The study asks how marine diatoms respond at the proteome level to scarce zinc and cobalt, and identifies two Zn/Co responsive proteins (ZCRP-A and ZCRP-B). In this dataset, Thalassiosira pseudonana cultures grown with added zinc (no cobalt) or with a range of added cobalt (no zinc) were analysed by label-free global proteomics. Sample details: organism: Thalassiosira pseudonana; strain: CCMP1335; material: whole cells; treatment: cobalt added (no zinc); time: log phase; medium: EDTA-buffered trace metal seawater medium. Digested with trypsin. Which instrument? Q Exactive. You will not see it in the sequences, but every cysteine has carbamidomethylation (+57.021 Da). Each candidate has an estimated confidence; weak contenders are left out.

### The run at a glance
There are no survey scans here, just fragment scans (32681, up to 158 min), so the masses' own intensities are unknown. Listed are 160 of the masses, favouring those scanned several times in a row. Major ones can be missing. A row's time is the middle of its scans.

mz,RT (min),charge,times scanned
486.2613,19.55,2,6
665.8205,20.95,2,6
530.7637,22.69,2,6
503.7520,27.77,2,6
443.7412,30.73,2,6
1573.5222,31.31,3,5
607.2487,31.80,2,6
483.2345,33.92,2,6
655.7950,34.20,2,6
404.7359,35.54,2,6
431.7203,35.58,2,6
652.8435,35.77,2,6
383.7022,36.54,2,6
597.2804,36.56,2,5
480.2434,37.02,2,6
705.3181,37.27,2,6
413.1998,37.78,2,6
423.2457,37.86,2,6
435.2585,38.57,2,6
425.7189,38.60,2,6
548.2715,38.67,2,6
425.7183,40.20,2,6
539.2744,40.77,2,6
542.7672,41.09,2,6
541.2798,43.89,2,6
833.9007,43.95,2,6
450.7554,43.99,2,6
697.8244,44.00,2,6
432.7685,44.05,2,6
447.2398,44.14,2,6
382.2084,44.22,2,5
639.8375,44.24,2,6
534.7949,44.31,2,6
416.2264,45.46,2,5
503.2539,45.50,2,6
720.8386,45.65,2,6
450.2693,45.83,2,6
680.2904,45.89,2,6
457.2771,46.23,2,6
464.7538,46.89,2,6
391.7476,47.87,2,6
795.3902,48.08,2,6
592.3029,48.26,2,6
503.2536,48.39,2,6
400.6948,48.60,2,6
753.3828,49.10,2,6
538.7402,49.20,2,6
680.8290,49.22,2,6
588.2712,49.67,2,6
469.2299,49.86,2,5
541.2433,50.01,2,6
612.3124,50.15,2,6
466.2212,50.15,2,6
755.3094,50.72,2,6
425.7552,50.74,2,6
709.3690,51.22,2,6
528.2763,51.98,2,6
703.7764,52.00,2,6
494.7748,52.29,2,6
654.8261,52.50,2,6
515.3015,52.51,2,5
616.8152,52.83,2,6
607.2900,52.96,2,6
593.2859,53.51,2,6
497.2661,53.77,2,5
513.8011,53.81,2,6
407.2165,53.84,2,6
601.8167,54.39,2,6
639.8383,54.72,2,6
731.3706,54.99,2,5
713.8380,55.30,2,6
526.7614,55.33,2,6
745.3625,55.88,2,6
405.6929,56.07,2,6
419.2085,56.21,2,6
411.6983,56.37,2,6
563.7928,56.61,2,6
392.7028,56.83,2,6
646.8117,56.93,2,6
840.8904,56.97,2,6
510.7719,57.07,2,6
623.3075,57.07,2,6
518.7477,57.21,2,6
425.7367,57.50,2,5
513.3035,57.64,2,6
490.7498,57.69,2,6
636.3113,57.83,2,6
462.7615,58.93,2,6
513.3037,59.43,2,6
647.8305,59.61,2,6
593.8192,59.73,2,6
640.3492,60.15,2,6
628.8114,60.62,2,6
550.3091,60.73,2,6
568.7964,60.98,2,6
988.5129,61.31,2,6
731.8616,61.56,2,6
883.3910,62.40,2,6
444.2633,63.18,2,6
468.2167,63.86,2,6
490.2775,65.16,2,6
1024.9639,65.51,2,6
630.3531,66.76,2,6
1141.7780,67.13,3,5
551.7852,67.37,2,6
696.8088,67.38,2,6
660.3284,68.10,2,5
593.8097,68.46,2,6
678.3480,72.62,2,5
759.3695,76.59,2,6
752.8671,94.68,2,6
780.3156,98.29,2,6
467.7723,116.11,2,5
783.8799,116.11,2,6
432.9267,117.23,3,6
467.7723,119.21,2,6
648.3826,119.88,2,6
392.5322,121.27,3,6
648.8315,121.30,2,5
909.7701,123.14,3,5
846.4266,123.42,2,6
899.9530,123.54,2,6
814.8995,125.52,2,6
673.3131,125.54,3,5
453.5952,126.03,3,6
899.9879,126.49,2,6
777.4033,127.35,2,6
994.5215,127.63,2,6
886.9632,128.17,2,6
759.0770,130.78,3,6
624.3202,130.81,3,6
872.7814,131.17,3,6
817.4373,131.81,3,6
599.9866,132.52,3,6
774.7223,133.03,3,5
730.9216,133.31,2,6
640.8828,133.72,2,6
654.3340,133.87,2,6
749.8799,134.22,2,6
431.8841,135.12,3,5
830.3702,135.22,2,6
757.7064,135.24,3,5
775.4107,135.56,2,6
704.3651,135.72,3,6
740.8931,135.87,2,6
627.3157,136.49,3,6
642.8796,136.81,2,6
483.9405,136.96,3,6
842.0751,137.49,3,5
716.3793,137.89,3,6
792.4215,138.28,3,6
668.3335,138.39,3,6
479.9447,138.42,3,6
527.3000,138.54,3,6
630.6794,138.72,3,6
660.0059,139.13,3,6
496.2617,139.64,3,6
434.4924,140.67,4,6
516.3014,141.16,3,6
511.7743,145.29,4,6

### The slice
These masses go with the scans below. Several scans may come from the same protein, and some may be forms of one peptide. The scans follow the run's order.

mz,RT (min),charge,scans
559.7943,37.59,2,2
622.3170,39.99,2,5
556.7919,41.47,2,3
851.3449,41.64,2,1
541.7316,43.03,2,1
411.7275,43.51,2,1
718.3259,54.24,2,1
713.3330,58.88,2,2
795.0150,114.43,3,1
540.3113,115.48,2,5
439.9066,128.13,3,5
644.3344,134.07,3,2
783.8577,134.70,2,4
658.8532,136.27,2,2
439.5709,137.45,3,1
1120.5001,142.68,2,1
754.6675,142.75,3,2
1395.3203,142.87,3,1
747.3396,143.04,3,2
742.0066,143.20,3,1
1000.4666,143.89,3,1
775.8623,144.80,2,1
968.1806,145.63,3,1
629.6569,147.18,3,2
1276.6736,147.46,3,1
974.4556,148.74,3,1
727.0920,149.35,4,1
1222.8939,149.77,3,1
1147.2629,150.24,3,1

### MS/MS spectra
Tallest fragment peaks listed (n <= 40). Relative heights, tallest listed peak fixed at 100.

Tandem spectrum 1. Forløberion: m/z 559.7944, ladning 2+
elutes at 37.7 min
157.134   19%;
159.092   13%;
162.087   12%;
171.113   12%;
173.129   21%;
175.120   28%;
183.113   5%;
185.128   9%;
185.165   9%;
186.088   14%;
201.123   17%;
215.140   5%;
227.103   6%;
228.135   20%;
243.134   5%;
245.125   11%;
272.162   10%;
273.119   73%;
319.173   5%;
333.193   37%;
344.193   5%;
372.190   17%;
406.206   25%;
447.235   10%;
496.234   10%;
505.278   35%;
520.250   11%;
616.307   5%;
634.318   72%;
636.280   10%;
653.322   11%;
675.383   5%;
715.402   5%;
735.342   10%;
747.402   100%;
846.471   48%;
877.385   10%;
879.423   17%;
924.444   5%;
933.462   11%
Plausible peptides: {"SGQVLEVSGSR": 0.99}
Protein: Vacuolar proton pump subunit B (VAT1, B8C0L1, Thalassiosira pseudonana)
Peaks accounted for:
y1+: 175.120
int GQ: 186.088
int LE-CO: 215.140
int QV: 228.135
int LE: 243.134
a3+: 245.125
b3+: 273.119
y3+: 319.173
a4+: 344.193
b4+: 372.190
y4+: 406.206
y5+: 505.278
y6-H2O+: 616.307
y6+: 634.318
y7+: 747.402
y8+: 846.471

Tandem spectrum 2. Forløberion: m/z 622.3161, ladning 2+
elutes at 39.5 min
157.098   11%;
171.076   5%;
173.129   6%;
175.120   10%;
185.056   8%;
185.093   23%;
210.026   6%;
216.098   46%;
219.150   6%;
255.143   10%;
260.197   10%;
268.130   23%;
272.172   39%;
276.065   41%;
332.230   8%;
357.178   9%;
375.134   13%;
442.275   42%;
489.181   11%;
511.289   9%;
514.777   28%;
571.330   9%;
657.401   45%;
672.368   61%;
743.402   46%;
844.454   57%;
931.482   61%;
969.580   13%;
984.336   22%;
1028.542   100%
Plausible peptides: {"TNPSTATEGIPR": 0.99}
Protein: Chitin-binding type-1 domain-containing protein (THAPS_26041, B5YLX5, Thalassiosira pseudonana)
Peaks accounted for:
int PS-CO: 157.098
y1+: 175.120
int PS: 185.093
b2+: 216.098
y2-NH3+: 255.143
y2+: 272.172
int PSTA: 357.178
y4+: 442.275
y10++: 514.777
y5+: 571.330
y6+: 672.368
y7+: 743.402
y8+: 844.454
y9+: 931.482
y10+: 1028.542

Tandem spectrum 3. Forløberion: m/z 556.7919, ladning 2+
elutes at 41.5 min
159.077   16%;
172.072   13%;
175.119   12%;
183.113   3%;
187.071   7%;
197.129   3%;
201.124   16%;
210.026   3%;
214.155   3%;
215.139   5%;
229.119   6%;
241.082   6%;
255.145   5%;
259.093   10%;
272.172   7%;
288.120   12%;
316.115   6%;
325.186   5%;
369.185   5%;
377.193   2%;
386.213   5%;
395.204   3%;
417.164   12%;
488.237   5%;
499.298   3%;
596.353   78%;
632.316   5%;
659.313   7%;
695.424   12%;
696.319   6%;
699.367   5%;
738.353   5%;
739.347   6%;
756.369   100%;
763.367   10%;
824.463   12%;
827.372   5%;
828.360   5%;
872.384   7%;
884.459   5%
Plausible peptides: {"DLKPTYGYR": 0.99}
Protein: Chitin-binding type-1 domain-containing protein (THAPS_26041, B5YLX5, Thalassiosira pseudonana)
Peaks accounted for:
y1+: 175.119
a2+: 201.124
b2+: 229.119
y3-H2O+: 377.193
y3+: 395.204
y5+: 659.313
y6-H2O+: 738.353
y6-NH3+: 739.347
y6+: 756.369
y7+: 884.459

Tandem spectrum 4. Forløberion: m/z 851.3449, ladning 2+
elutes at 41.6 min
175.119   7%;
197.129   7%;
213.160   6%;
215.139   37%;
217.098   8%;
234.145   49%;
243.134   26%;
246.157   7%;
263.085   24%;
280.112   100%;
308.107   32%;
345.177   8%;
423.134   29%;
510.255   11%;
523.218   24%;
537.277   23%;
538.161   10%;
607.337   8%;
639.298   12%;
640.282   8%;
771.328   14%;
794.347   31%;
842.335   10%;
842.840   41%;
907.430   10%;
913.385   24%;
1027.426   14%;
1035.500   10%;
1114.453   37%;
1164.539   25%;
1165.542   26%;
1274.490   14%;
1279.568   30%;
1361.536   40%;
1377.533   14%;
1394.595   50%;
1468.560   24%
Plausible peptides: {"CFDDEQIRDCESK": 0.99}
Protein: Chitin-binding type-1 domain-containing protein (THAPS_26041, B5YLX5, Thalassiosira pseudonana)
Peaks accounted for:
y2+: 234.145
a2+: 280.112
b2+: 308.107
y3-H2O+: 345.177
b3+: 423.134
y4+: 523.218
b4+: 538.161
y10++: 640.282
y12++: 771.328
y6+: 794.347
parent-H2O++: 842.335
parent-NH3++: 842.840
y7+: 907.430
y8+: 1035.500
y9+: 1164.539
y9+ M+1: 1165.542
y10+: 1279.568
y11+: 1394.595
b11+: 1468.560

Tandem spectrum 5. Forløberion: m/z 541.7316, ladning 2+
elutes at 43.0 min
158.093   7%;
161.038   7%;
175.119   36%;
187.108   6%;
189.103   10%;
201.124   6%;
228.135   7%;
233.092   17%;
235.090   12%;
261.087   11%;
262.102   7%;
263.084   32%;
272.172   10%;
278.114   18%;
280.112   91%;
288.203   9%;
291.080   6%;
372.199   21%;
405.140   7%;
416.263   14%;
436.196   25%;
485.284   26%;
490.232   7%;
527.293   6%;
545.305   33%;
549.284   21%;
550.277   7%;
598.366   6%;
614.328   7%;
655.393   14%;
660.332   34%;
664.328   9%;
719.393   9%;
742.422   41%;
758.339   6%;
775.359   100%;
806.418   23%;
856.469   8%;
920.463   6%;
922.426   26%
Relative to scan 4, the neutral mass is about 619.23 Da lighter. Moved by the same mass: scan 4's y6+ to 175.119 (y1+ here), y7+ to 288.203 (y2+ here), y8+ to 416.263 (y3+ here), y9+ to 545.305 (y4+ here), y10+ to 660.332 (y5+ here).
Plausible peptides: {"CFDDEQIR": 0.99}
Protein: Chitin-binding type-1 domain-containing protein (THAPS_26041, B5YLX5, Thalassiosira pseudonana)
Peaks accounted for:
y1-NH3+: 158.093
y1+: 175.119
a2+: 280.112
y2+: 288.203
y3+: 416.263
y4-H2O+: 527.293
y4+: 545.305
y5+: 660.332
y6-NH3+: 758.339
y6+: 775.359
y7+: 922.426

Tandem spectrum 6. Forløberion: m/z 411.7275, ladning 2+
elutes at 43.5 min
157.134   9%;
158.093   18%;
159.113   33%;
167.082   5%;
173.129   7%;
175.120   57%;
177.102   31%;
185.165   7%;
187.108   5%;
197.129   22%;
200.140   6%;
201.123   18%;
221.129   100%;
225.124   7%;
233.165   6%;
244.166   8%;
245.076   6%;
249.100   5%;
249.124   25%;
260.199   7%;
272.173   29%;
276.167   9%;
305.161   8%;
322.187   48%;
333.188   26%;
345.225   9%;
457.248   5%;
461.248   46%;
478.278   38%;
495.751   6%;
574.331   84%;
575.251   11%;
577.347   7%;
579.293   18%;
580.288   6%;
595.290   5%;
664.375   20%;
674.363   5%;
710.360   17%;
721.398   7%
Plausible peptides: {"TFLQGTR": 0.99}
Protein: Uncharacterized protein (THAPSDRAFT_22483, B8C0M3, Thalassiosira pseudonana)
Peaks accounted for:
y1-NH3+: 158.093
y1+: 175.120
a2+: 221.129
b2+: 249.124
y2+: 276.167
y3+: 333.188
y4+: 461.248
y5+: 574.331
y6+: 721.398

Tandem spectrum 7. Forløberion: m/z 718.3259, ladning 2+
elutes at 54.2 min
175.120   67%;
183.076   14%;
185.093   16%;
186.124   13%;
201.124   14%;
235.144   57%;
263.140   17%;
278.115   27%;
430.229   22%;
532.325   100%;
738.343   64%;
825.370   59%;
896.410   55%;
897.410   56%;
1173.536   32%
Plausible peptides: {"VYNYASPYTSDR": 0.90}
Protein: Chitin-binding type-1 domain-containing protein (THAPS_26041, B5YLX5, Thalassiosira pseudonana)
Peaks accounted for:
y1+: 175.120
int SP: 185.093
a2+: 235.144
b2+: 263.140
int YN: 278.115
y6+: 738.343
y7+: 825.370
y8+: 896.410
y8+ M+1: 897.410

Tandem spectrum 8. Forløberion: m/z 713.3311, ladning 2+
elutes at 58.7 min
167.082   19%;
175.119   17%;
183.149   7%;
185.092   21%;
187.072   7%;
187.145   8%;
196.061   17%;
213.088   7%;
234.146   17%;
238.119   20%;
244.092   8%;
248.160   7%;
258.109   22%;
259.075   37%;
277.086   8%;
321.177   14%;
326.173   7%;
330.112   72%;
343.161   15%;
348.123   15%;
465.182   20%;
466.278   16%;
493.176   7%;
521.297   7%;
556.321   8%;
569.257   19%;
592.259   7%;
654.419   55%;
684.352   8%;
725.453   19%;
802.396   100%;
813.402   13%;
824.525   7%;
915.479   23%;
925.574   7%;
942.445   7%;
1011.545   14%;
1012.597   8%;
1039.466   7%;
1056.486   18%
Plausible peptides: {"EM[Oxidation]AYIPLDQDSK": 0.99}
Protein: ADP,ATP carrier protein (NTT1, B8C9I0, Thalassiosira pseudonana)
Peaks accounted for:
b2-CH4SO+: 213.088
y2+: 234.146
int DQ: 244.092
b2-H2O+: 259.075
b2+: 277.086
int PLD: 326.173
b3-H2O+: 330.112
b3+: 348.123
b4-H2O+: 493.176
int PLDQD: 569.257
y5+: 592.259
y7+: 802.396
y8+: 915.479
Another precursor seems to contribute: ASPSASTVAPPVLTK (2+, m/z 713.40): y2+ 248.160, b4+ 343.161, y6+ 654.419, y7+ 725.453, y8+ 824.525, y9+ 925.574

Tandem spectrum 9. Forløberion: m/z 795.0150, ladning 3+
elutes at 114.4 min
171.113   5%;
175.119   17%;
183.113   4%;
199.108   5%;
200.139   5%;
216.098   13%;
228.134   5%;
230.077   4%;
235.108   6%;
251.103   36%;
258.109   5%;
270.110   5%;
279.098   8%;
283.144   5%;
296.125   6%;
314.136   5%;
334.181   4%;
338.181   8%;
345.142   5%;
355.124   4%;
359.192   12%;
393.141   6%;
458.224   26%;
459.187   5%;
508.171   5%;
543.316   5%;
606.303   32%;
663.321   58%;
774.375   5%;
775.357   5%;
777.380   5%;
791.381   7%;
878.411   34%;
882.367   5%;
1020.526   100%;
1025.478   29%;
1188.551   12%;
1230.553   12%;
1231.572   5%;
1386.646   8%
Plausible peptides: {"DYNDFNIDPTYFSQGPGNYR": 0.99}
Protein: Uncharacterized protein (THAPSDRAFT_22483, B8C0M3, Thalassiosira pseudonana)
Peaks accounted for:
int PT-CO: 171.113
y1+: 175.119
int PT: 199.108
int NI-CO: 200.139
int SQ: 216.098
int NI: 228.134
int ND: 230.077
int FS: 235.108
a2+: 251.103
b2+: 279.098
int DPT-H2O: 296.125
int DPT: 314.136
y2+: 338.181
b3+: 393.141
b4+: 508.171
y5+: 606.303
y6+: 663.321
y7+: 791.381
y8+: 878.411
b7+: 882.367
y9+: 1025.478
y10+: 1188.551
y12+: 1386.646

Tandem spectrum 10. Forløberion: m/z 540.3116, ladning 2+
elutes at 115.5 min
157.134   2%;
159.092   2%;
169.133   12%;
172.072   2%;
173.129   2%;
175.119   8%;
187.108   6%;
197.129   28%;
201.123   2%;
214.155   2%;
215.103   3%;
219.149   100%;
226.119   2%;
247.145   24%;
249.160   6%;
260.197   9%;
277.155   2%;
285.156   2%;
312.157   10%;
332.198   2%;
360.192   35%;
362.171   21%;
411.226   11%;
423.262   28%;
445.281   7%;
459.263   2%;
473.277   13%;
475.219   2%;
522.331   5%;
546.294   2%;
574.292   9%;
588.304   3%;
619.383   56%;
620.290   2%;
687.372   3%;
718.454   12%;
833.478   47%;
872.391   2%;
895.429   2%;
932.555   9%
Plausible peptides: {"FVDVPVYLK": 0.99}
Protein: Chitin-binding type-1 domain-containing protein (THAPS_26041, B5YLX5, Thalassiosira pseudonana)
Peaks accounted for:
int VP-CO: 169.133
int VD-CO: 187.108
int VP: 197.129
int VD: 215.103
a2+: 219.149
b2+: 247.145
int YL-CO: 249.160
y2+: 260.197
int YL: 277.155
int DVP: 312.157
int PVY: 360.192
b3+: 362.171
int VDVP: 411.226
y3+: 423.262
int VPVY: 459.263
int PVYL: 473.277
y4+: 522.331
y5+: 619.383
y6+: 718.454
y7+: 833.478
y8+: 932.555

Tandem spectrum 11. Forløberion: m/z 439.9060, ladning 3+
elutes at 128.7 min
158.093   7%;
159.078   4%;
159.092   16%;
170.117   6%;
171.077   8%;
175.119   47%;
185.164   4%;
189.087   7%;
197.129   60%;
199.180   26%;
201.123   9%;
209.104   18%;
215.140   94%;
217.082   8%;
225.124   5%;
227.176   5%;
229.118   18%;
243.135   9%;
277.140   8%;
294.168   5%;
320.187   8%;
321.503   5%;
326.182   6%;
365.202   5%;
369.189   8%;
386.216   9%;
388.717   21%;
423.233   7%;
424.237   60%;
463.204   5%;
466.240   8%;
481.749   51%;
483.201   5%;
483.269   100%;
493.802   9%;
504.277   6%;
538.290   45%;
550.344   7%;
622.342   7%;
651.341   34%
Plausible peptides: {"EILDAHRPPGGR": 0.99}
Protein: Photosystem I P700 chlorophyll a apoprotein A2 (psaB, A0T0M9, Thalassiosira pseudonana)
Peaks accounted for:
y1-NH3+: 158.093
y1+: 175.119
int IL-CO: 199.180
int LD-CO: 201.123
int AH: 209.104
a2+: 215.140
b2-H2O+: 225.124
int IL: 227.176
int LD: 229.118
b2+: 243.135
int HR: 294.168
y6++: 320.187
y9+++: 321.503
int AHR: 365.202
y4-NH3+: 369.189
y4+: 386.216
y7++: 388.717
y8++: 424.237
y5-NH3+: 466.240
y9++: 481.749
y5+: 483.269
y10++: 538.290
y6-NH3+: 622.342

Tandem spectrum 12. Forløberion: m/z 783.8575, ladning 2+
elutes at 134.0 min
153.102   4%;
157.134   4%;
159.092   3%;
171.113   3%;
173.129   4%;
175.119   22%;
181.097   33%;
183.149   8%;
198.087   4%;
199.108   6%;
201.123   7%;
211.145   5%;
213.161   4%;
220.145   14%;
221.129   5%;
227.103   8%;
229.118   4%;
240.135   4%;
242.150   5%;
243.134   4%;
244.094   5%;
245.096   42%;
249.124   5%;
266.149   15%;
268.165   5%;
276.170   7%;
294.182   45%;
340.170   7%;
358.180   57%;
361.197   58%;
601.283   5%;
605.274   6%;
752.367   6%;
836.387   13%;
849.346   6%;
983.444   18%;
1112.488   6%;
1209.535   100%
Plausible peptides: {"M[Oxidation]PLPEFSICDWR": 0.99}
Protein: Chitin-binding type-1 domain-containing protein (THAPS_26041, B5YLX5, Thalassiosira pseudonana)
Peaks accounted for:
W immonium: 159.092
int SI-CO: 173.129
y1+: 175.119
b2-CH4SO+: 181.097
int PL-CO: 183.149
int PE-CO: 199.108
int SI: 201.123
int PL: 211.145
int PE: 227.103
b2+: 245.096
b3-CH4SO+: 294.182
b3-H2O+: 340.170
b3+: 358.180
y2+: 361.197
y9++: 605.274
y6+: 836.387
y7+: 983.444
y8+: 1112.488
y9+: 1209.535

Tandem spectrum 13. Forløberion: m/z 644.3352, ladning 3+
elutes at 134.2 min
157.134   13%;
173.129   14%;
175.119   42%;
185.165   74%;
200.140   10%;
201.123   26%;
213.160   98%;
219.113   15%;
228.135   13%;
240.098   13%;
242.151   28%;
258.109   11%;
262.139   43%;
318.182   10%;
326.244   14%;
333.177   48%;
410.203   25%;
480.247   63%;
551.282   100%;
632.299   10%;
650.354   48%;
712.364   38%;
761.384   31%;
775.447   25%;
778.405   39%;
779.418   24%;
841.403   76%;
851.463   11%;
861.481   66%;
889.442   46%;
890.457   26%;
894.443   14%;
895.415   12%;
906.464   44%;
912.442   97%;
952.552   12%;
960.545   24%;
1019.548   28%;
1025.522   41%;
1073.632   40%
Plausible peptides: {"KPDGSINEALQQVAFADK": 0.99}
Protein: CobW C-terminal domain-containing protein (THAPSDRAFT_39666, B8BVJ4, Thalassiosira pseudonana)
Peaks accounted for:
int SI-CO: 173.129
int IN-CO: 200.140
int SI: 201.123
int AF: 219.113
int IN: 228.135
int LQ: 242.151
y2+: 262.139
int VAF: 318.182
y3+: 333.177
y4+: 480.247
y5+: 551.282
y6+: 650.354
b7+: 712.364
y7-NH3+: 761.384
y7+: 778.405
b8+: 841.403
y8-NH3+: 889.442
b9-H2O+: 894.443
b9-NH3+: 895.415
y8+: 906.464
b9+: 912.442
y9+: 1019.548
b10+: 1025.522
Another precursor seems to contribute: IVLVSSILTNAR (2+, m/z 643.39): y1+ 175.119, b2+ 213.160, b3+ 326.244, y8+ 861.481, y9+ 960.545, y10+ 1073.632

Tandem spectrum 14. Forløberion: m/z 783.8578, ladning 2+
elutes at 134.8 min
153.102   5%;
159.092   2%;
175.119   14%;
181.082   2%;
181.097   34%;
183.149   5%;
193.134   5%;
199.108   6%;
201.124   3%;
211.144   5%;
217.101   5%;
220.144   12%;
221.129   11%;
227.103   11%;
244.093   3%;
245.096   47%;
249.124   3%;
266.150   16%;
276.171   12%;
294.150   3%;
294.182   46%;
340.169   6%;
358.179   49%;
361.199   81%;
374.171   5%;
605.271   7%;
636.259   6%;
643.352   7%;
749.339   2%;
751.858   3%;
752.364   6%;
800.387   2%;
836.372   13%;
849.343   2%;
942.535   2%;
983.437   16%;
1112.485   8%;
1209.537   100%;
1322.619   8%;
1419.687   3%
Same precursor as scan 12. Recurring here: that scan's b3+, y1+, y2+, y6+, y7+, y8+, y9+ and y9++.
Plausible peptides: {"M[Oxidation]PLPEFSICDWR": 0.99}
Protein: Chitin-binding type-1 domain-containing protein (THAPS_26041, B5YLX5, Thalassiosira pseudonana)
Peaks accounted for:
W immonium: 159.092
y1+: 175.119
b2-CH4SO+: 181.097
int PL-CO: 183.149
int PE-CO: 199.108
int SI: 201.124
int PL: 211.144
a2+: 217.101
int PE: 227.103
b2+: 245.096
b3-CH4SO+: 294.182
b3-H2O+: 340.169
b3+: 358.179
y2+: 361.199
int PEF: 374.171
y9++: 605.271
y4+: 636.259
y5+: 749.339
parent-CH4SO++: 751.858
y6+: 836.372
y7+: 983.437
y8+: 1112.485
y9+: 1209.537
y10+: 1322.619
y11+: 1419.687

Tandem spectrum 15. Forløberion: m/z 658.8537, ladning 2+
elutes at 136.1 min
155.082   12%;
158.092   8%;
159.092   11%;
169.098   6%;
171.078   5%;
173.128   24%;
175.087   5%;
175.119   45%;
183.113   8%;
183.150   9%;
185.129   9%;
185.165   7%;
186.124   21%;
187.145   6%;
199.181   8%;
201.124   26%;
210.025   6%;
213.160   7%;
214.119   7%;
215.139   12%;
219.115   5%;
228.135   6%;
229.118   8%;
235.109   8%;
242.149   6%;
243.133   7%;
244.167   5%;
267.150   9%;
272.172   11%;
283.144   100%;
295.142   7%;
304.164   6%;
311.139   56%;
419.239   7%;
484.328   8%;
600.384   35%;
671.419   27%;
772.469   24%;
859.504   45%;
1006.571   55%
Plausible peptides: {"YFFSTATVKPR": 0.99}
Protein: Uncharacterized protein (THAPSDRAFT_22483, B8C0M3, Thalassiosira pseudonana)
Peaks accounted for:
y1-NH3+: 158.092
int TV-CO: 173.128
y1+: 175.119
int TV-H2O: 183.113
int TV: 201.124
int FS: 235.109
y2+: 272.172
a2+: 283.144
b2+: 311.139
y5+: 600.384
y6+: 671.419
y7+: 772.469
y8+: 859.504
y9+: 1006.571

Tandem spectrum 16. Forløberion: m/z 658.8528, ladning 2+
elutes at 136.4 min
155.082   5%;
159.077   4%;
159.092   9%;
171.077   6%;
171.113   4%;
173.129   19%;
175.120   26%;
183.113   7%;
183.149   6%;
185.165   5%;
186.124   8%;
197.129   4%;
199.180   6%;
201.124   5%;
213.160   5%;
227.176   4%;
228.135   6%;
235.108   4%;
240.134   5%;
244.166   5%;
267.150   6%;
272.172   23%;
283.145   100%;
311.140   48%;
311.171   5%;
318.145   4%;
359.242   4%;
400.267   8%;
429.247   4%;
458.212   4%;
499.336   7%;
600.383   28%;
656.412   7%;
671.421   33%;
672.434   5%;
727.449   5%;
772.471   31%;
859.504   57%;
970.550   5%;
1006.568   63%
Same precursor as scan 15 and at about the same time. The peaks in common include scan 15's b2+, y1+, y2+, y5+, y6+, y7+, y8+ and y9+.
Plausible peptides: {"YFFSTATVKPR": 0.99}
Protein: Uncharacterized protein (THAPSDRAFT_22483, B8C0M3, Thalassiosira pseudonana)
Peaks accounted for:
int TV-CO: 173.129
y1+: 175.120
int TV-H2O: 183.113
int TV: 201.124
int FS: 235.108
y2+: 272.172
a2+: 283.145
b2+: 311.140
y3+: 400.267
b3+: 458.212
y4+: 499.336
y5+: 600.383
y6+: 671.421
y7+: 772.471
y8+: 859.504
y9+: 1006.568

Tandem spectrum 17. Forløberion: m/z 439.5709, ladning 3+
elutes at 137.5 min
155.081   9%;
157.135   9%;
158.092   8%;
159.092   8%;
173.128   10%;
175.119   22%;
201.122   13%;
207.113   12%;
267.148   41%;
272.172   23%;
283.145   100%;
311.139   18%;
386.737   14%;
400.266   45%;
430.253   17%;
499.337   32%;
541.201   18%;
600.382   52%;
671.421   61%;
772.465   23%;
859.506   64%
The same neutral mass as scan 16, in a different charge state. Recurring here: scan 16's y1+, y2+, y3+, y4+, y5+, y6+, y7+ and y8+.
Plausible peptides: {"YFFSTATVKPR": 0.99}
Protein: Uncharacterized protein (THAPSDRAFT_22483, B8C0M3, Thalassiosira pseudonana)
Peaks accounted for:
y1-NH3+: 158.092
int TV-CO: 173.128
y1+: 175.119
int TV: 201.122
y2+: 272.172
a2+: 283.145
b2+: 311.139
y7++: 386.737
y3+: 400.266
y8++: 430.253
y4+: 499.337
y5+: 600.382
y6+: 671.421
y7+: 772.465
y8+: 859.506

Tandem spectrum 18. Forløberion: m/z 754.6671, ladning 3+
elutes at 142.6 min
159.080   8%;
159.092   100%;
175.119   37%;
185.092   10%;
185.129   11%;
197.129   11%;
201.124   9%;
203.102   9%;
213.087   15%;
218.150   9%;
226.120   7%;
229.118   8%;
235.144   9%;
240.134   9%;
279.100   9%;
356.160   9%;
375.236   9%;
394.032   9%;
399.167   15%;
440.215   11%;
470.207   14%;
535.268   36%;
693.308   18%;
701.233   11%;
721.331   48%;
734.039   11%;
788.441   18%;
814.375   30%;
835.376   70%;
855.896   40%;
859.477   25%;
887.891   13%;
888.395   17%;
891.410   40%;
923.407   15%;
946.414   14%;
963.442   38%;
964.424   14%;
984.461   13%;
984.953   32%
Plausible peptides: {"ETWAM[Oxidation]ELEASLQNGECTVR and a sodium ion in place of a proton (+21.982 Da), position not fixed by the fragments": 0.90}
Protein: Chitin-binding type-1 domain-containing protein (THAPS_26041, B5YLX5, Thalassiosira pseudonana)
Peaks accounted for:
W immonium: 159.092
y1+: 175.119
int SL: 201.124
a2+: 203.102
b2-H2O+: 213.087
y3+: 375.236
b3-H2O+: 399.167
b4-H2O+: 470.207
y4+: 535.268
y12++: 693.308
y6+: 721.331
y14++: 814.375
y7+: 835.376
y15-CH4SO++: 855.896
y15++: 887.891
y15++ M+1: 888.395
y16-CH4SO++: 891.410
y16++: 923.407
y8-NH3+: 946.414
y8+: 963.442

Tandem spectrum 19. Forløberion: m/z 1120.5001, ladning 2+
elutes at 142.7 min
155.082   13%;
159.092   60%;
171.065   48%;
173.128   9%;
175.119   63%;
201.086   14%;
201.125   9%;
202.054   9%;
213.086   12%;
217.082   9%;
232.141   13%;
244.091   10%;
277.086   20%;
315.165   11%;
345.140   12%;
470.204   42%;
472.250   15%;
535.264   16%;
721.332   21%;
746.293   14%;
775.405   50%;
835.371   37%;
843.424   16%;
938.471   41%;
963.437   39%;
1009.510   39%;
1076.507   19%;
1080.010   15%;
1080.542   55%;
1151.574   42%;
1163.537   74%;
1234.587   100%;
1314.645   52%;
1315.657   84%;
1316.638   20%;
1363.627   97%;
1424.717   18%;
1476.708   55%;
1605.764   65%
Relative to scan 18, this peptide measures about 21.99 Da lighter. The peaks in common include scan 18's y1+, y4+, y6+, y7+ and y8+.
Plausible peptides: {"ETWAM[Oxidation]ELEASLQNGECTVR": 0.99}
Protein: Chitin-binding type-1 domain-containing protein (THAPS_26041, B5YLX5, Thalassiosira pseudonana)
Peaks accounted for:
W immonium: 159.092
int SL-CO: 173.128
y1+: 175.119
int EA: 201.086
int SL: 201.125
b2-H2O+: 213.086
int M[Oxidation]E: 277.086
b4-H2O+: 470.204
y4+: 535.264
y6+: 721.332
b6-H2O+: 746.293
y7+: 835.371
y8+: 963.437
y9+: 1076.507
y10+: 1163.537
y11+: 1234.587
y12+: 1363.627
y13+: 1476.708
y14+: 1605.764

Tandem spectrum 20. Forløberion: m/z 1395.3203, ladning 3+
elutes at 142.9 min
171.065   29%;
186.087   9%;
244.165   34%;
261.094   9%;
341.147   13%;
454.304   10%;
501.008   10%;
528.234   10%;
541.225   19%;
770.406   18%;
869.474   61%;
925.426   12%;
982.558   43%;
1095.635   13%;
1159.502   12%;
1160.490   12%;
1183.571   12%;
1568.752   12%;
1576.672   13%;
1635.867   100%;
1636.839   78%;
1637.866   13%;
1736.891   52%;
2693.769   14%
Plausible peptides: {"FGFCGQGELYCTGVNAEIESDITPNEAEIIVDNSPLPK": 0.90}
Protein: Chitin-binding type-1 domain-containing protein (THAPS_26041, B5YLX5, Thalassiosira pseudonana)
Peaks accounted for:
int GQ: 186.087
y2+: 244.165
int PNE: 341.147
y4+: 454.304
int PNEAE: 541.225
y7+: 770.406
y8+: 869.474
y9+: 982.558
y10+: 1095.635
b10+: 1159.502
b14+: 1576.672
y15+: 1635.867
y16+: 1736.891

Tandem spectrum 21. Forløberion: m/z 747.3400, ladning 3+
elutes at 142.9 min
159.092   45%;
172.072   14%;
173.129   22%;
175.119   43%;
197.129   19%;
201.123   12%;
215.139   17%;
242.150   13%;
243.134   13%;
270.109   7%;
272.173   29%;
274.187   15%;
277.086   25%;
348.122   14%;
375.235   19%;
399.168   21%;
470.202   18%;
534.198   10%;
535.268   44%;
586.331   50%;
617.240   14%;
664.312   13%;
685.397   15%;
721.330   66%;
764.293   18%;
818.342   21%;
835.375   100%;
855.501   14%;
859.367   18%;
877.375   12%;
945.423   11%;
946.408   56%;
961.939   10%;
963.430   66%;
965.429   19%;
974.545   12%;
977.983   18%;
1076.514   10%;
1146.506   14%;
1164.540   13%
Same neutral mass as scan 19, at another charge and at about the same time. Shared peaks include scan 19's y1+, y4+, y6+, y7+, y8+ and y9+.
Plausible peptides: {"ETWAM[Oxidation]ELEASLQNGECTVR": 0.99}
Protein: Chitin-binding type-1 domain-containing protein (THAPS_26041, B5YLX5, Thalassiosira pseudonana)
Peaks accounted for:
W immonium: 159.092
int NG: 172.072
int SL-CO: 173.129
y1+: 175.119
int SL: 201.123
int EL-CO: 215.139
int LQ: 242.150
int EL: 243.134
y2+: 274.187
int M[Oxidation]E: 277.086
int AM[Oxidation]E: 348.122
y3+: 375.235
b3-H2O+: 399.168
b4-H2O+: 470.202
int WAM[Oxidation]E: 534.198
y4+: 535.268
b5-H2O+: 617.240
y5+: 664.312
y6+: 721.330
b6+: 764.293
y7-NH3+: 818.342
y7+: 835.375
b7-H2O+: 859.367
b7+: 877.375
y8-H2O+: 945.423
y8-NH3+: 946.408
y8+: 963.430
y9+: 1076.514

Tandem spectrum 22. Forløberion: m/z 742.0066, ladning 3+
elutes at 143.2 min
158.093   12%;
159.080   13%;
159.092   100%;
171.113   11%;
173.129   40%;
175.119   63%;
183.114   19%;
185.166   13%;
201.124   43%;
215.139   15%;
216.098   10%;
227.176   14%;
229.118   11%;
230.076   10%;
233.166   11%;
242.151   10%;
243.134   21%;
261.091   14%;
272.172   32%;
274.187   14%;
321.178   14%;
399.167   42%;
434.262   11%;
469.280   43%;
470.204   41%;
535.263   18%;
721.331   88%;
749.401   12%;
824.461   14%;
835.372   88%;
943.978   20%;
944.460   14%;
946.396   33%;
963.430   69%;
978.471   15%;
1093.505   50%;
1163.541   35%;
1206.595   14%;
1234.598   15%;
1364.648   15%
Against scan 19, this peptide measures about 15.99 Da lighter. Shared peaks include scan 19's y1+, y4+, y6+, y7+, y8+, y10+ and y11+.
Plausible peptides: {"ETWAMELEASLQNGECTVR": 0.90}
Protein: Chitin-binding type-1 domain-containing protein (THAPS_26041, B5YLX5, Thalassiosira pseudonana)
Peaks accounted for:
y1-NH3+: 158.093
W immonium: 159.092
int SL-CO: 173.129
y1+: 175.119
int SL-H2O: 183.114
int SL: 201.124
int EL-CO: 215.139
int LQ: 242.151
int EL: 243.134
int ME: 261.091
y2+: 274.187
b3-H2O+: 399.167
b4-H2O+: 470.204
y4+: 535.263
y6+: 721.331
y7+: 835.372
y8-NH3+: 946.396
y8+: 963.430
y10+: 1163.541
y11+: 1234.598

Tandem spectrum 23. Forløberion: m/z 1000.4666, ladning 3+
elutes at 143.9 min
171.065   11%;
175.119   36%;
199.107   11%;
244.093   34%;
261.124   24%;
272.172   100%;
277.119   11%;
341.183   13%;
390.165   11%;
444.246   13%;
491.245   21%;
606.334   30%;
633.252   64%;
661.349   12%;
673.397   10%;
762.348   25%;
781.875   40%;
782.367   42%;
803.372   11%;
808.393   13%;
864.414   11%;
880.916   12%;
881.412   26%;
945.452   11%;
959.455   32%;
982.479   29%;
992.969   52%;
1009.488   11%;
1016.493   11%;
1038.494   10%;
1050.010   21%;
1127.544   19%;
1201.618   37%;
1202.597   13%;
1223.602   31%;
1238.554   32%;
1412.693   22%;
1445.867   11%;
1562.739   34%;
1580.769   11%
Plausible peptides: {"YPDKYDVDELPTPGQTYAHSDGFVQR picked at isotope +1": 0.90}
Protein: Chitin-binding type-1 domain-containing protein (THAPS_26041, B5YLX5, Thalassiosira pseudonana)
Peaks accounted for:
y1+: 175.119
b2+: 261.124
int PDK: 341.183
y5+: 606.334
y14++: 781.875
y7+: 808.393
y16++: 880.916
b7+: 881.412
y8+: 945.452
y18-H2O++: 992.969
y9+: 1016.493
b10+: 1238.554
y14+: 1562.739

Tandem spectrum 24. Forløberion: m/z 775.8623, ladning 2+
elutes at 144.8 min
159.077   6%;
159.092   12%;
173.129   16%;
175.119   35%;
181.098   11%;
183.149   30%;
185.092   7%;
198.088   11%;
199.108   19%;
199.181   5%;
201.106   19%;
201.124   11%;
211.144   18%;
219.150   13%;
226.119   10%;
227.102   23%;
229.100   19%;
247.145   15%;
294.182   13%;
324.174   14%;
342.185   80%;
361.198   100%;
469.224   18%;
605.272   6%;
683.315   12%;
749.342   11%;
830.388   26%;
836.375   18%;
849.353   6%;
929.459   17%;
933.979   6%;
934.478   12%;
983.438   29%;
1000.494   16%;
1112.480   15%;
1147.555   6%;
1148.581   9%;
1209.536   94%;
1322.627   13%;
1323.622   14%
Relative to scan 12, this peptide measures about 15.99 Da lighter. Shared peaks include that scan's y1+, y2+, y6+, y7+, y8+, y9+ and y9++. Moved by the same mass: scan 12's b2+ to 229.100, b3+ to 342.185.
Plausible peptides: {"MPLPEFSICDWR": 0.99}
Protein: Chitin-binding type-1 domain-containing protein (THAPS_26041, B5YLX5, Thalassiosira pseudonana)
Peaks accounted for:
W immonium: 159.092
int SI-CO: 173.129
y1+: 175.119
int PL-CO: 183.149
int PE-CO: 199.108
a2+: 201.106
int SI: 201.124
int PL: 211.144
int PE: 227.102
b2+: 229.100
b3-H2O+: 324.174
b3+: 342.185
y2+: 361.198
y9++: 605.272
y5+: 749.342
y6+: 836.375
y7+: 983.438
y8+: 1112.480
y9+: 1209.536
y10+: 1322.627
y10+ M+1: 1323.622

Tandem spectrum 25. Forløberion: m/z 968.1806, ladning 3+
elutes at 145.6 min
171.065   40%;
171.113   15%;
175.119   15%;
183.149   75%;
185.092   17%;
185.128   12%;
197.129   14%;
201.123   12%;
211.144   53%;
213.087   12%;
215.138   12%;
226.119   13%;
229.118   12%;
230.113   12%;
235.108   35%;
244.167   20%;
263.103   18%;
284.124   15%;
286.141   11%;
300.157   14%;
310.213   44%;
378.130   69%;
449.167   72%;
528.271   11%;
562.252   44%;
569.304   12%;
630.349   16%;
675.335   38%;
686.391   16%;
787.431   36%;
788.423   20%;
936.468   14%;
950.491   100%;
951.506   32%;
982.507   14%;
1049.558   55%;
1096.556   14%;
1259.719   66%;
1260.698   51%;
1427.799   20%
Plausible peptides: {"DFDAILLETTGLADPAPIVYTVQTNPK": 0.90}
Protein: CobW C-terminal domain-containing protein (THAPSDRAFT_39666, B8BVJ4, Thalassiosira pseudonana)
Peaks accounted for:
int GL: 171.113
int PI-CO: 183.149
int DP-CO: 185.092
int AI: 185.128
int TV: 201.123
int PI: 211.144
int DP: 213.087
int QT: 230.113
a2+: 235.108
y2+: 244.167
b2+: 263.103
int ADP: 284.124
int DAI: 300.157
int PIV: 310.213
b3+: 378.130
b4+: 449.167
b5+: 562.252
y5-H2O+: 569.304
y11++: 630.349
b6+: 675.335
y6+: 686.391
y7+: 787.431
b7+: 788.423
y8+: 950.491
y9+: 1049.558
y11+: 1259.719
y13+: 1427.799

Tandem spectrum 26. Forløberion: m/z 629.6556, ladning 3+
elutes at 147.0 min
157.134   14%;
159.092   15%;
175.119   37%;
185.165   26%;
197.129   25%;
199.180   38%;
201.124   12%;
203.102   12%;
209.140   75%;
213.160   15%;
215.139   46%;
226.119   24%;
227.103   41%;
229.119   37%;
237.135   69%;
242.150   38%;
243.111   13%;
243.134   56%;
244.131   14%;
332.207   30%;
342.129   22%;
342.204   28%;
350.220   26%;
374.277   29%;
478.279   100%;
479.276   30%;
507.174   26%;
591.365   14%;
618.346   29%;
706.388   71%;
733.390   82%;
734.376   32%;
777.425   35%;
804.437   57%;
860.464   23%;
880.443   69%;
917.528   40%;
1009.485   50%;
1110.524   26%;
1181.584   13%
Plausible peptides: {"HVLQLDATEFDEDKVK": 0.99}
Protein: Uncharacterized protein (THAPSDRAFT_22483, B8C0M3, Thalassiosira pseudonana)
Peaks accounted for:
int VL-CO: 185.165
int LD-CO: 201.124
a2+: 209.140
int VL: 213.160
int LD: 229.119
b2+: 237.135
int LQ: 242.150
int DK: 244.131
b3-H2O+: 332.207
b3+: 350.220
y3+: 374.277
b4+: 478.279
int FDED: 507.174
b5+: 591.365
y5+: 618.346
b6+: 706.388
b7+: 777.425
b8-H2O+: 860.464
y7+: 880.443
y8+: 1009.485
y9+: 1110.524

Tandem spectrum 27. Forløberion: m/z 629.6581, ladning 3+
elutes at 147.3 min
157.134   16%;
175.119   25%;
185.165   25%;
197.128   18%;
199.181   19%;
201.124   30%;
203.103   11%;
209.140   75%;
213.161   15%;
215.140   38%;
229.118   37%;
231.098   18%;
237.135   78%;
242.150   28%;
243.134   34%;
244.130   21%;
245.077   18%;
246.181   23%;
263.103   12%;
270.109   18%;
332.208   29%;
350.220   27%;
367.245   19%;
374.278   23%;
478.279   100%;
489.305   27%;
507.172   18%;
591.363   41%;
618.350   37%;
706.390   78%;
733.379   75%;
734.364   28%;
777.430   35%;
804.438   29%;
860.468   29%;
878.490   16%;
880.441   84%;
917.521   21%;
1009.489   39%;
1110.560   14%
The same precursor as scan 26 and at about the same time. Recurring here: scan 26's b4+, b5+, b6+, b7+, y3+, y5+, y7+ and y8+.
Plausible peptides: {"HVLQLDATEFDEDKVK": 0.99}
Protein: Uncharacterized protein (THAPSDRAFT_22483, B8C0M3, Thalassiosira pseudonana)
Peaks accounted for:
int VL-CO: 185.165
int LD-CO: 201.124
int TE-CO: 203.103
a2+: 209.140
int VL: 213.161
int LD: 229.118
int TE: 231.098
b2+: 237.135
int LQ: 242.150
int DK: 244.130
int DE: 245.077
y2+: 246.181
int FD: 263.103
b3-H2O+: 332.208
b3+: 350.220
y3+: 374.278
b4+: 478.279
y4+: 489.305
int FDED: 507.172
b5+: 591.363
y5+: 618.350
b6+: 706.390
y6+: 733.379
b7+: 777.430
b8-H2O+: 860.468
y7+: 880.441
y8+: 1009.489

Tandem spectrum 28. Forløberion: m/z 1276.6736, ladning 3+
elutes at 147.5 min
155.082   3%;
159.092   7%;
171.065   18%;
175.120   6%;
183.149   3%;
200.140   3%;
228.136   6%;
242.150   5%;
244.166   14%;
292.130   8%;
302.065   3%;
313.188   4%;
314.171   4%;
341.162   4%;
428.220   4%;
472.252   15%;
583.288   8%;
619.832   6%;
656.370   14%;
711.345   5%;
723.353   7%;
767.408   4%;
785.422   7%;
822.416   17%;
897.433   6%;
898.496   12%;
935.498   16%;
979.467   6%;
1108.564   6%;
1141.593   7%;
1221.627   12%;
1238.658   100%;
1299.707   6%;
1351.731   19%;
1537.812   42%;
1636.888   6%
Plausible peptides: {"AVYQFNVLLASSTSPATAAGNQVWLPGWLEAINNPK": 0.90}
Protein: Photosystem I P700 chlorophyll a apoprotein A2 (psaB, A0T0M9, Thalassiosira pseudonana)
Peaks accounted for:
int PG: 155.082
W immonium: 159.092
int QV-CO: 200.140
int QV: 228.136
y2+: 244.166
int YQ: 292.130
int LEA: 314.171
int PGW: 341.162
y4+: 472.252
int PGWLE: 583.288
y11++: 619.832
y6+: 656.370
b6+: 723.353
y7-H2O+: 767.408
y7+: 785.422
b7+: 822.416
y8+: 898.496
b8+: 935.498
y10+: 1141.593
y11-NH3+: 1221.627
y11+: 1238.658
y12+: 1351.731
y13+: 1537.812
y14+: 1636.888

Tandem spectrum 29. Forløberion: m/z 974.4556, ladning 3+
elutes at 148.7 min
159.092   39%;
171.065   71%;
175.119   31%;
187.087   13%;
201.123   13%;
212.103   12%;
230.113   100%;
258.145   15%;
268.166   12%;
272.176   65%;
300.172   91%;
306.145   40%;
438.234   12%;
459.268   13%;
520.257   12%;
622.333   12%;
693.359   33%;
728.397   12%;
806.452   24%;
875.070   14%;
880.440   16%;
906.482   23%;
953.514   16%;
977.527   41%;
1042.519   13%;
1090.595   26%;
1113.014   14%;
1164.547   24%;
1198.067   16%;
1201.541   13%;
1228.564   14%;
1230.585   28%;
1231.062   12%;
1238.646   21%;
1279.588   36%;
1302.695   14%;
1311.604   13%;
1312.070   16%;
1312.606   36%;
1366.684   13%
Plausible peptides: {"IWYGIATAHDLEAHDGM[Oxidation]TEENLYQK": 0.60, "something unlisted": 0.40}
Protein: Photosystem I P700 chlorophyll a apoprotein A2 (psaB, A0T0M9, Thalassiosira pseudonana), if the peptide is right
Peaks accounted for:
W immonium: 159.092
y2-NH3+: 258.145
a2+: 272.176
b2+: 300.172
y3+: 438.234
b4+: 520.257
y21++: 1201.541
y10+: 1228.564
y11-CH4SO+: 1279.588
y23++: 1311.604

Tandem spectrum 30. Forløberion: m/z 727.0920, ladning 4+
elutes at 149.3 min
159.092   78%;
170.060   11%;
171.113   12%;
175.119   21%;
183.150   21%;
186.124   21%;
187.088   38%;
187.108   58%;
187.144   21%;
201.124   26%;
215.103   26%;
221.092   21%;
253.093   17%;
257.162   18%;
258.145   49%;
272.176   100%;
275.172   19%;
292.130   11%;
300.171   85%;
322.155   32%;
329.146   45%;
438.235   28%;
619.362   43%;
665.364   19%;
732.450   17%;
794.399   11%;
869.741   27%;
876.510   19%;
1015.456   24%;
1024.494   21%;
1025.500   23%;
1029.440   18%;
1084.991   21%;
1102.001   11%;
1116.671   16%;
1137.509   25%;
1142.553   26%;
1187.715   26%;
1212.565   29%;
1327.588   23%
Plausible peptides: {"IWYGIATAHDLEAHDGMTEENLYQK": 0.90}
Protein: Photosystem I P700 chlorophyll a apoprotein A2 (psaB, A0T0M9, Thalassiosira pseudonana)
Peaks accounted for:
W immonium: 159.092
int GI: 171.113
int YG: 221.092
int HD: 253.093
y2-H2O+: 257.162
y2-NH3+: 258.145
a2+: 272.176
y2+: 275.172
int YQ: 292.130
b2+: 300.171
y3+: 438.235
y5+: 665.364
y6+: 794.399
y17++: 1015.456
y8+: 1024.494
y8+ M+1: 1025.500
y9-H2O+: 1137.509
y10+: 1212.565
y11+: 1327.588

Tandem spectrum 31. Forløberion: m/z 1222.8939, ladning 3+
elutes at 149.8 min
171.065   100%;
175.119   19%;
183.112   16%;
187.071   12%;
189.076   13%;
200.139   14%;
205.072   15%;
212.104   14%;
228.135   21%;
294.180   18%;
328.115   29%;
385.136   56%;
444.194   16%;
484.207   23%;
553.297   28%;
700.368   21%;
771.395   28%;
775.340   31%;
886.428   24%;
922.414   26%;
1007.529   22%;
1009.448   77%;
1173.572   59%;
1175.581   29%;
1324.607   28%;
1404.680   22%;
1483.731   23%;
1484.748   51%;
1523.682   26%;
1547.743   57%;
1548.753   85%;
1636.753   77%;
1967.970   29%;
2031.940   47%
Plausible peptides: {"DDFFLHFSPM[Oxidation]AQAIGPDDVGGLM[Oxidation]SSLDAFASTFK": 0.90}
Protein: Chitin-binding type-1 domain-containing protein (THAPS_26041, B5YLX5, Thalassiosira pseudonana)
Peaks accounted for:
int DA: 187.071
int GGL: 228.135
y2+: 294.180
int PDD: 328.115
int GPDD: 385.136
int PM[Oxidation]AQ: 444.194
int PDDVG: 484.207
y5+: 553.297
y6+: 700.368
y7+: 771.395
b6+: 775.340
y8+: 886.428
b7+: 922.414
b8+: 1009.448
y11+: 1173.572
b13+: 1523.682
y15+: 1547.743
y15+ M+1: 1548.753
b14+: 1636.753

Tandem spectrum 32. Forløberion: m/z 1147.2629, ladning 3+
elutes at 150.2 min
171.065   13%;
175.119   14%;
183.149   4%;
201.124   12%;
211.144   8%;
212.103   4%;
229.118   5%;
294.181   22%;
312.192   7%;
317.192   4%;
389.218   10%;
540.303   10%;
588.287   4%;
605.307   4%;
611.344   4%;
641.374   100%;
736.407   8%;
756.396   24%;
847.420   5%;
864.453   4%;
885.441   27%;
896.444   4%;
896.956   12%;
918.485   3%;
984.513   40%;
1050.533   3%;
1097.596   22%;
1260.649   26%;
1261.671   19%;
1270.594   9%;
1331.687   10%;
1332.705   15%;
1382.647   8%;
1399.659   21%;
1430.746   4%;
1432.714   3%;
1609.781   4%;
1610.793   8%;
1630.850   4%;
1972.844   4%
Plausible peptides: {"QFLSFIQADGYEPLTVEAVAYLVEDPNLAAR": 0.90}
Protein: Uncharacterized protein (THAPSDRAFT_22483, B8C0M3, Thalassiosira pseudonana)
Peaks accounted for:
y1+: 175.119
int PL-CO: 183.149
int LS: 201.124
int PL: 211.144
int PN: 212.103
int VE: 229.118
int PLT-H2O: 294.181
int PLT: 312.192
y3+: 317.192
b3+: 389.218
y10-H2O++: 540.303
b5-H2O+: 605.307
int PLTVEA: 611.344
y6+: 641.374
b6+: 736.407
y7+: 756.396
b7-NH3+: 847.420
b7+: 864.453
y8+: 885.441
b8-NH3+: 918.485
y9+: 984.513
b9+: 1050.533
y10+: 1097.596
y11+: 1260.649
b11+: 1270.594
y12+: 1331.687
b12-NH3+: 1382.647
b12+: 1399.659
y13+: 1430.746
b14+: 1609.781
y15+: 1630.850

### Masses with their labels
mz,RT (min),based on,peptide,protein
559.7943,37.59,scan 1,SGQVLEVSGSR,VAT1
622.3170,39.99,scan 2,TNPSTATEGIPR,Chitin-binding type-1 domain-containing protein (B5YLX5)
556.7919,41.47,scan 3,DLKPTYGYR,Chitin-binding type-1 domain-containing protein (B5YLX5)
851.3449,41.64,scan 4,CFDDEQIRDCESK,Chitin-binding type-1 domain-containing protein (B5YLX5)
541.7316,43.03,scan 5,CFDDEQIR,Chitin-binding type-1 domain-containing protein (B5YLX5)
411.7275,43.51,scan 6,TFLQGTR,Uncharacterized protein (B8C0M3)
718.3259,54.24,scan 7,VYNYASPYTSDR,Chitin-binding type-1 domain-containing protein (B5YLX5)
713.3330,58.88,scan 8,EM[Oxidation]AYIPLDQDSK,NTT1
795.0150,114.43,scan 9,DYNDFNIDPTYFSQGPGNYR,Uncharacterized protein (B8C0M3)
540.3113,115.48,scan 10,FVDVPVYLK,Chitin-binding type-1 domain-containing protein (B5YLX5)
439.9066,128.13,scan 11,EILDAHRPPGGR,psaB
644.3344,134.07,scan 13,KPDGSINEALQQVAFADK,CobW C-terminal domain-containing protein (B8BVJ4)
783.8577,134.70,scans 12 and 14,M[Oxidation]PLPEFSICDWR,Chitin-binding type-1 domain-containing protein (B5YLX5)
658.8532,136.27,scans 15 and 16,YFFSTATVKPR,Uncharacterized protein (B8C0M3)
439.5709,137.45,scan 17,YFFSTATVKPR,Uncharacterized protein (B8C0M3)
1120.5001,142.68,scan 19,ETWAM[Oxidation]ELEASLQNGECTVR,Chitin-binding type-1 domain-containing protein (B5YLX5)
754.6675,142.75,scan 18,ETWAM[Oxidation]ELEASLQNGECTVR + a sodium ion in place of a proton (+21.982 Da) (site open),Chitin-binding type-1 domain-containing protein (B5YLX5)
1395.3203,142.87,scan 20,FGFCGQGELYCTGVNAEIESDITPNEAEIIVDNSPLPK,Chitin-binding type-1 domain-containing protein (B5YLX5)
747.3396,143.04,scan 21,ETWAM[Oxidation]ELEASLQNGECTVR,Chitin-binding type-1 domain-containing protein (B5YLX5)
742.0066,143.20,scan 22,ETWAMELEASLQNGECTVR,Chitin-binding type-1 domain-containing protein (B5YLX5)
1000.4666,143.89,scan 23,YPDKYDVDELPTPGQTYAHSDGFVQR picked at isotope +1,Chitin-binding type-1 domain-containing protein (B5YLX5)
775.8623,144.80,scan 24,MPLPEFSICDWR,Chitin-binding type-1 domain-containing protein (B5YLX5)
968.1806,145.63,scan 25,DFDAILLETTGLADPAPIVYTVQTNPK,CobW C-terminal domain-containing protein (B8BVJ4)
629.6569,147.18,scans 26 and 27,HVLQLDATEFDEDKVK,Uncharacterized protein (B8C0M3)
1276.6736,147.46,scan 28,AVYQFNVLLASSTSPATAAGNQVWLPGWLEAINNPK,psaB
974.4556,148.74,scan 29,IWYGIATAHDLEAHDGM[Oxidation]TEENLYQK (uncertain),"psaB, if the peptide is right"
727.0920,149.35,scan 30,IWYGIATAHDLEAHDGMTEENLYQK,psaB
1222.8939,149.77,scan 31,DDFFLHFSPM[Oxidation]AQAIGPDDVGGLM[Oxidation]SSLDAFASTFK,Chitin-binding type-1 domain-containing protein (B5YLX5)
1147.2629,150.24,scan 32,QFLSFIQADGYEPLTVEAVAYLVEDPNLAAR,Uncharacterized protein (B8C0M3)

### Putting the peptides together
- Scans 2, 3, 4, 5, 7, 10, 12, 14, 18, 19, 20, 21, 22, 23, 24 and 31: 11 peptides of Chitin-binding type-1 domain-containing protein (THAPS_26041, B5YLX5, Thalassiosira pseudonana). These scans cover residues 38-128, 198-206, 250-261, 425-437, 713-759 and 882-893 of its 918 residues.
- Scans 6, 9, 15, 16, 17, 26, 27 and 32: 5 peptides of Uncharacterized protein (THAPSDRAFT_22483, B8C0M3, Thalassiosira pseudonana). These scans cover residues 305-311, 645-664, 687-717, 818-828 and 844-859 of its 1373 residues.
- Scans 11, 28 and 30: 3 peptides of Photosystem I P700 chlorophyll a apoprotein A2 (psaB, A0T0M9, Thalassiosira pseudonana). These scans cover residues 21-45, 302-313 and 469-504 of its 733 residues. Scan 29 may belong here too.
- Scans 13 and 25: 2 peptides of CobW C-terminal domain-containing protein (THAPSDRAFT_39666, B8BVJ4, Thalassiosira pseudonana). These scans cover residues 94-120 and 147-164 of its 343 residues.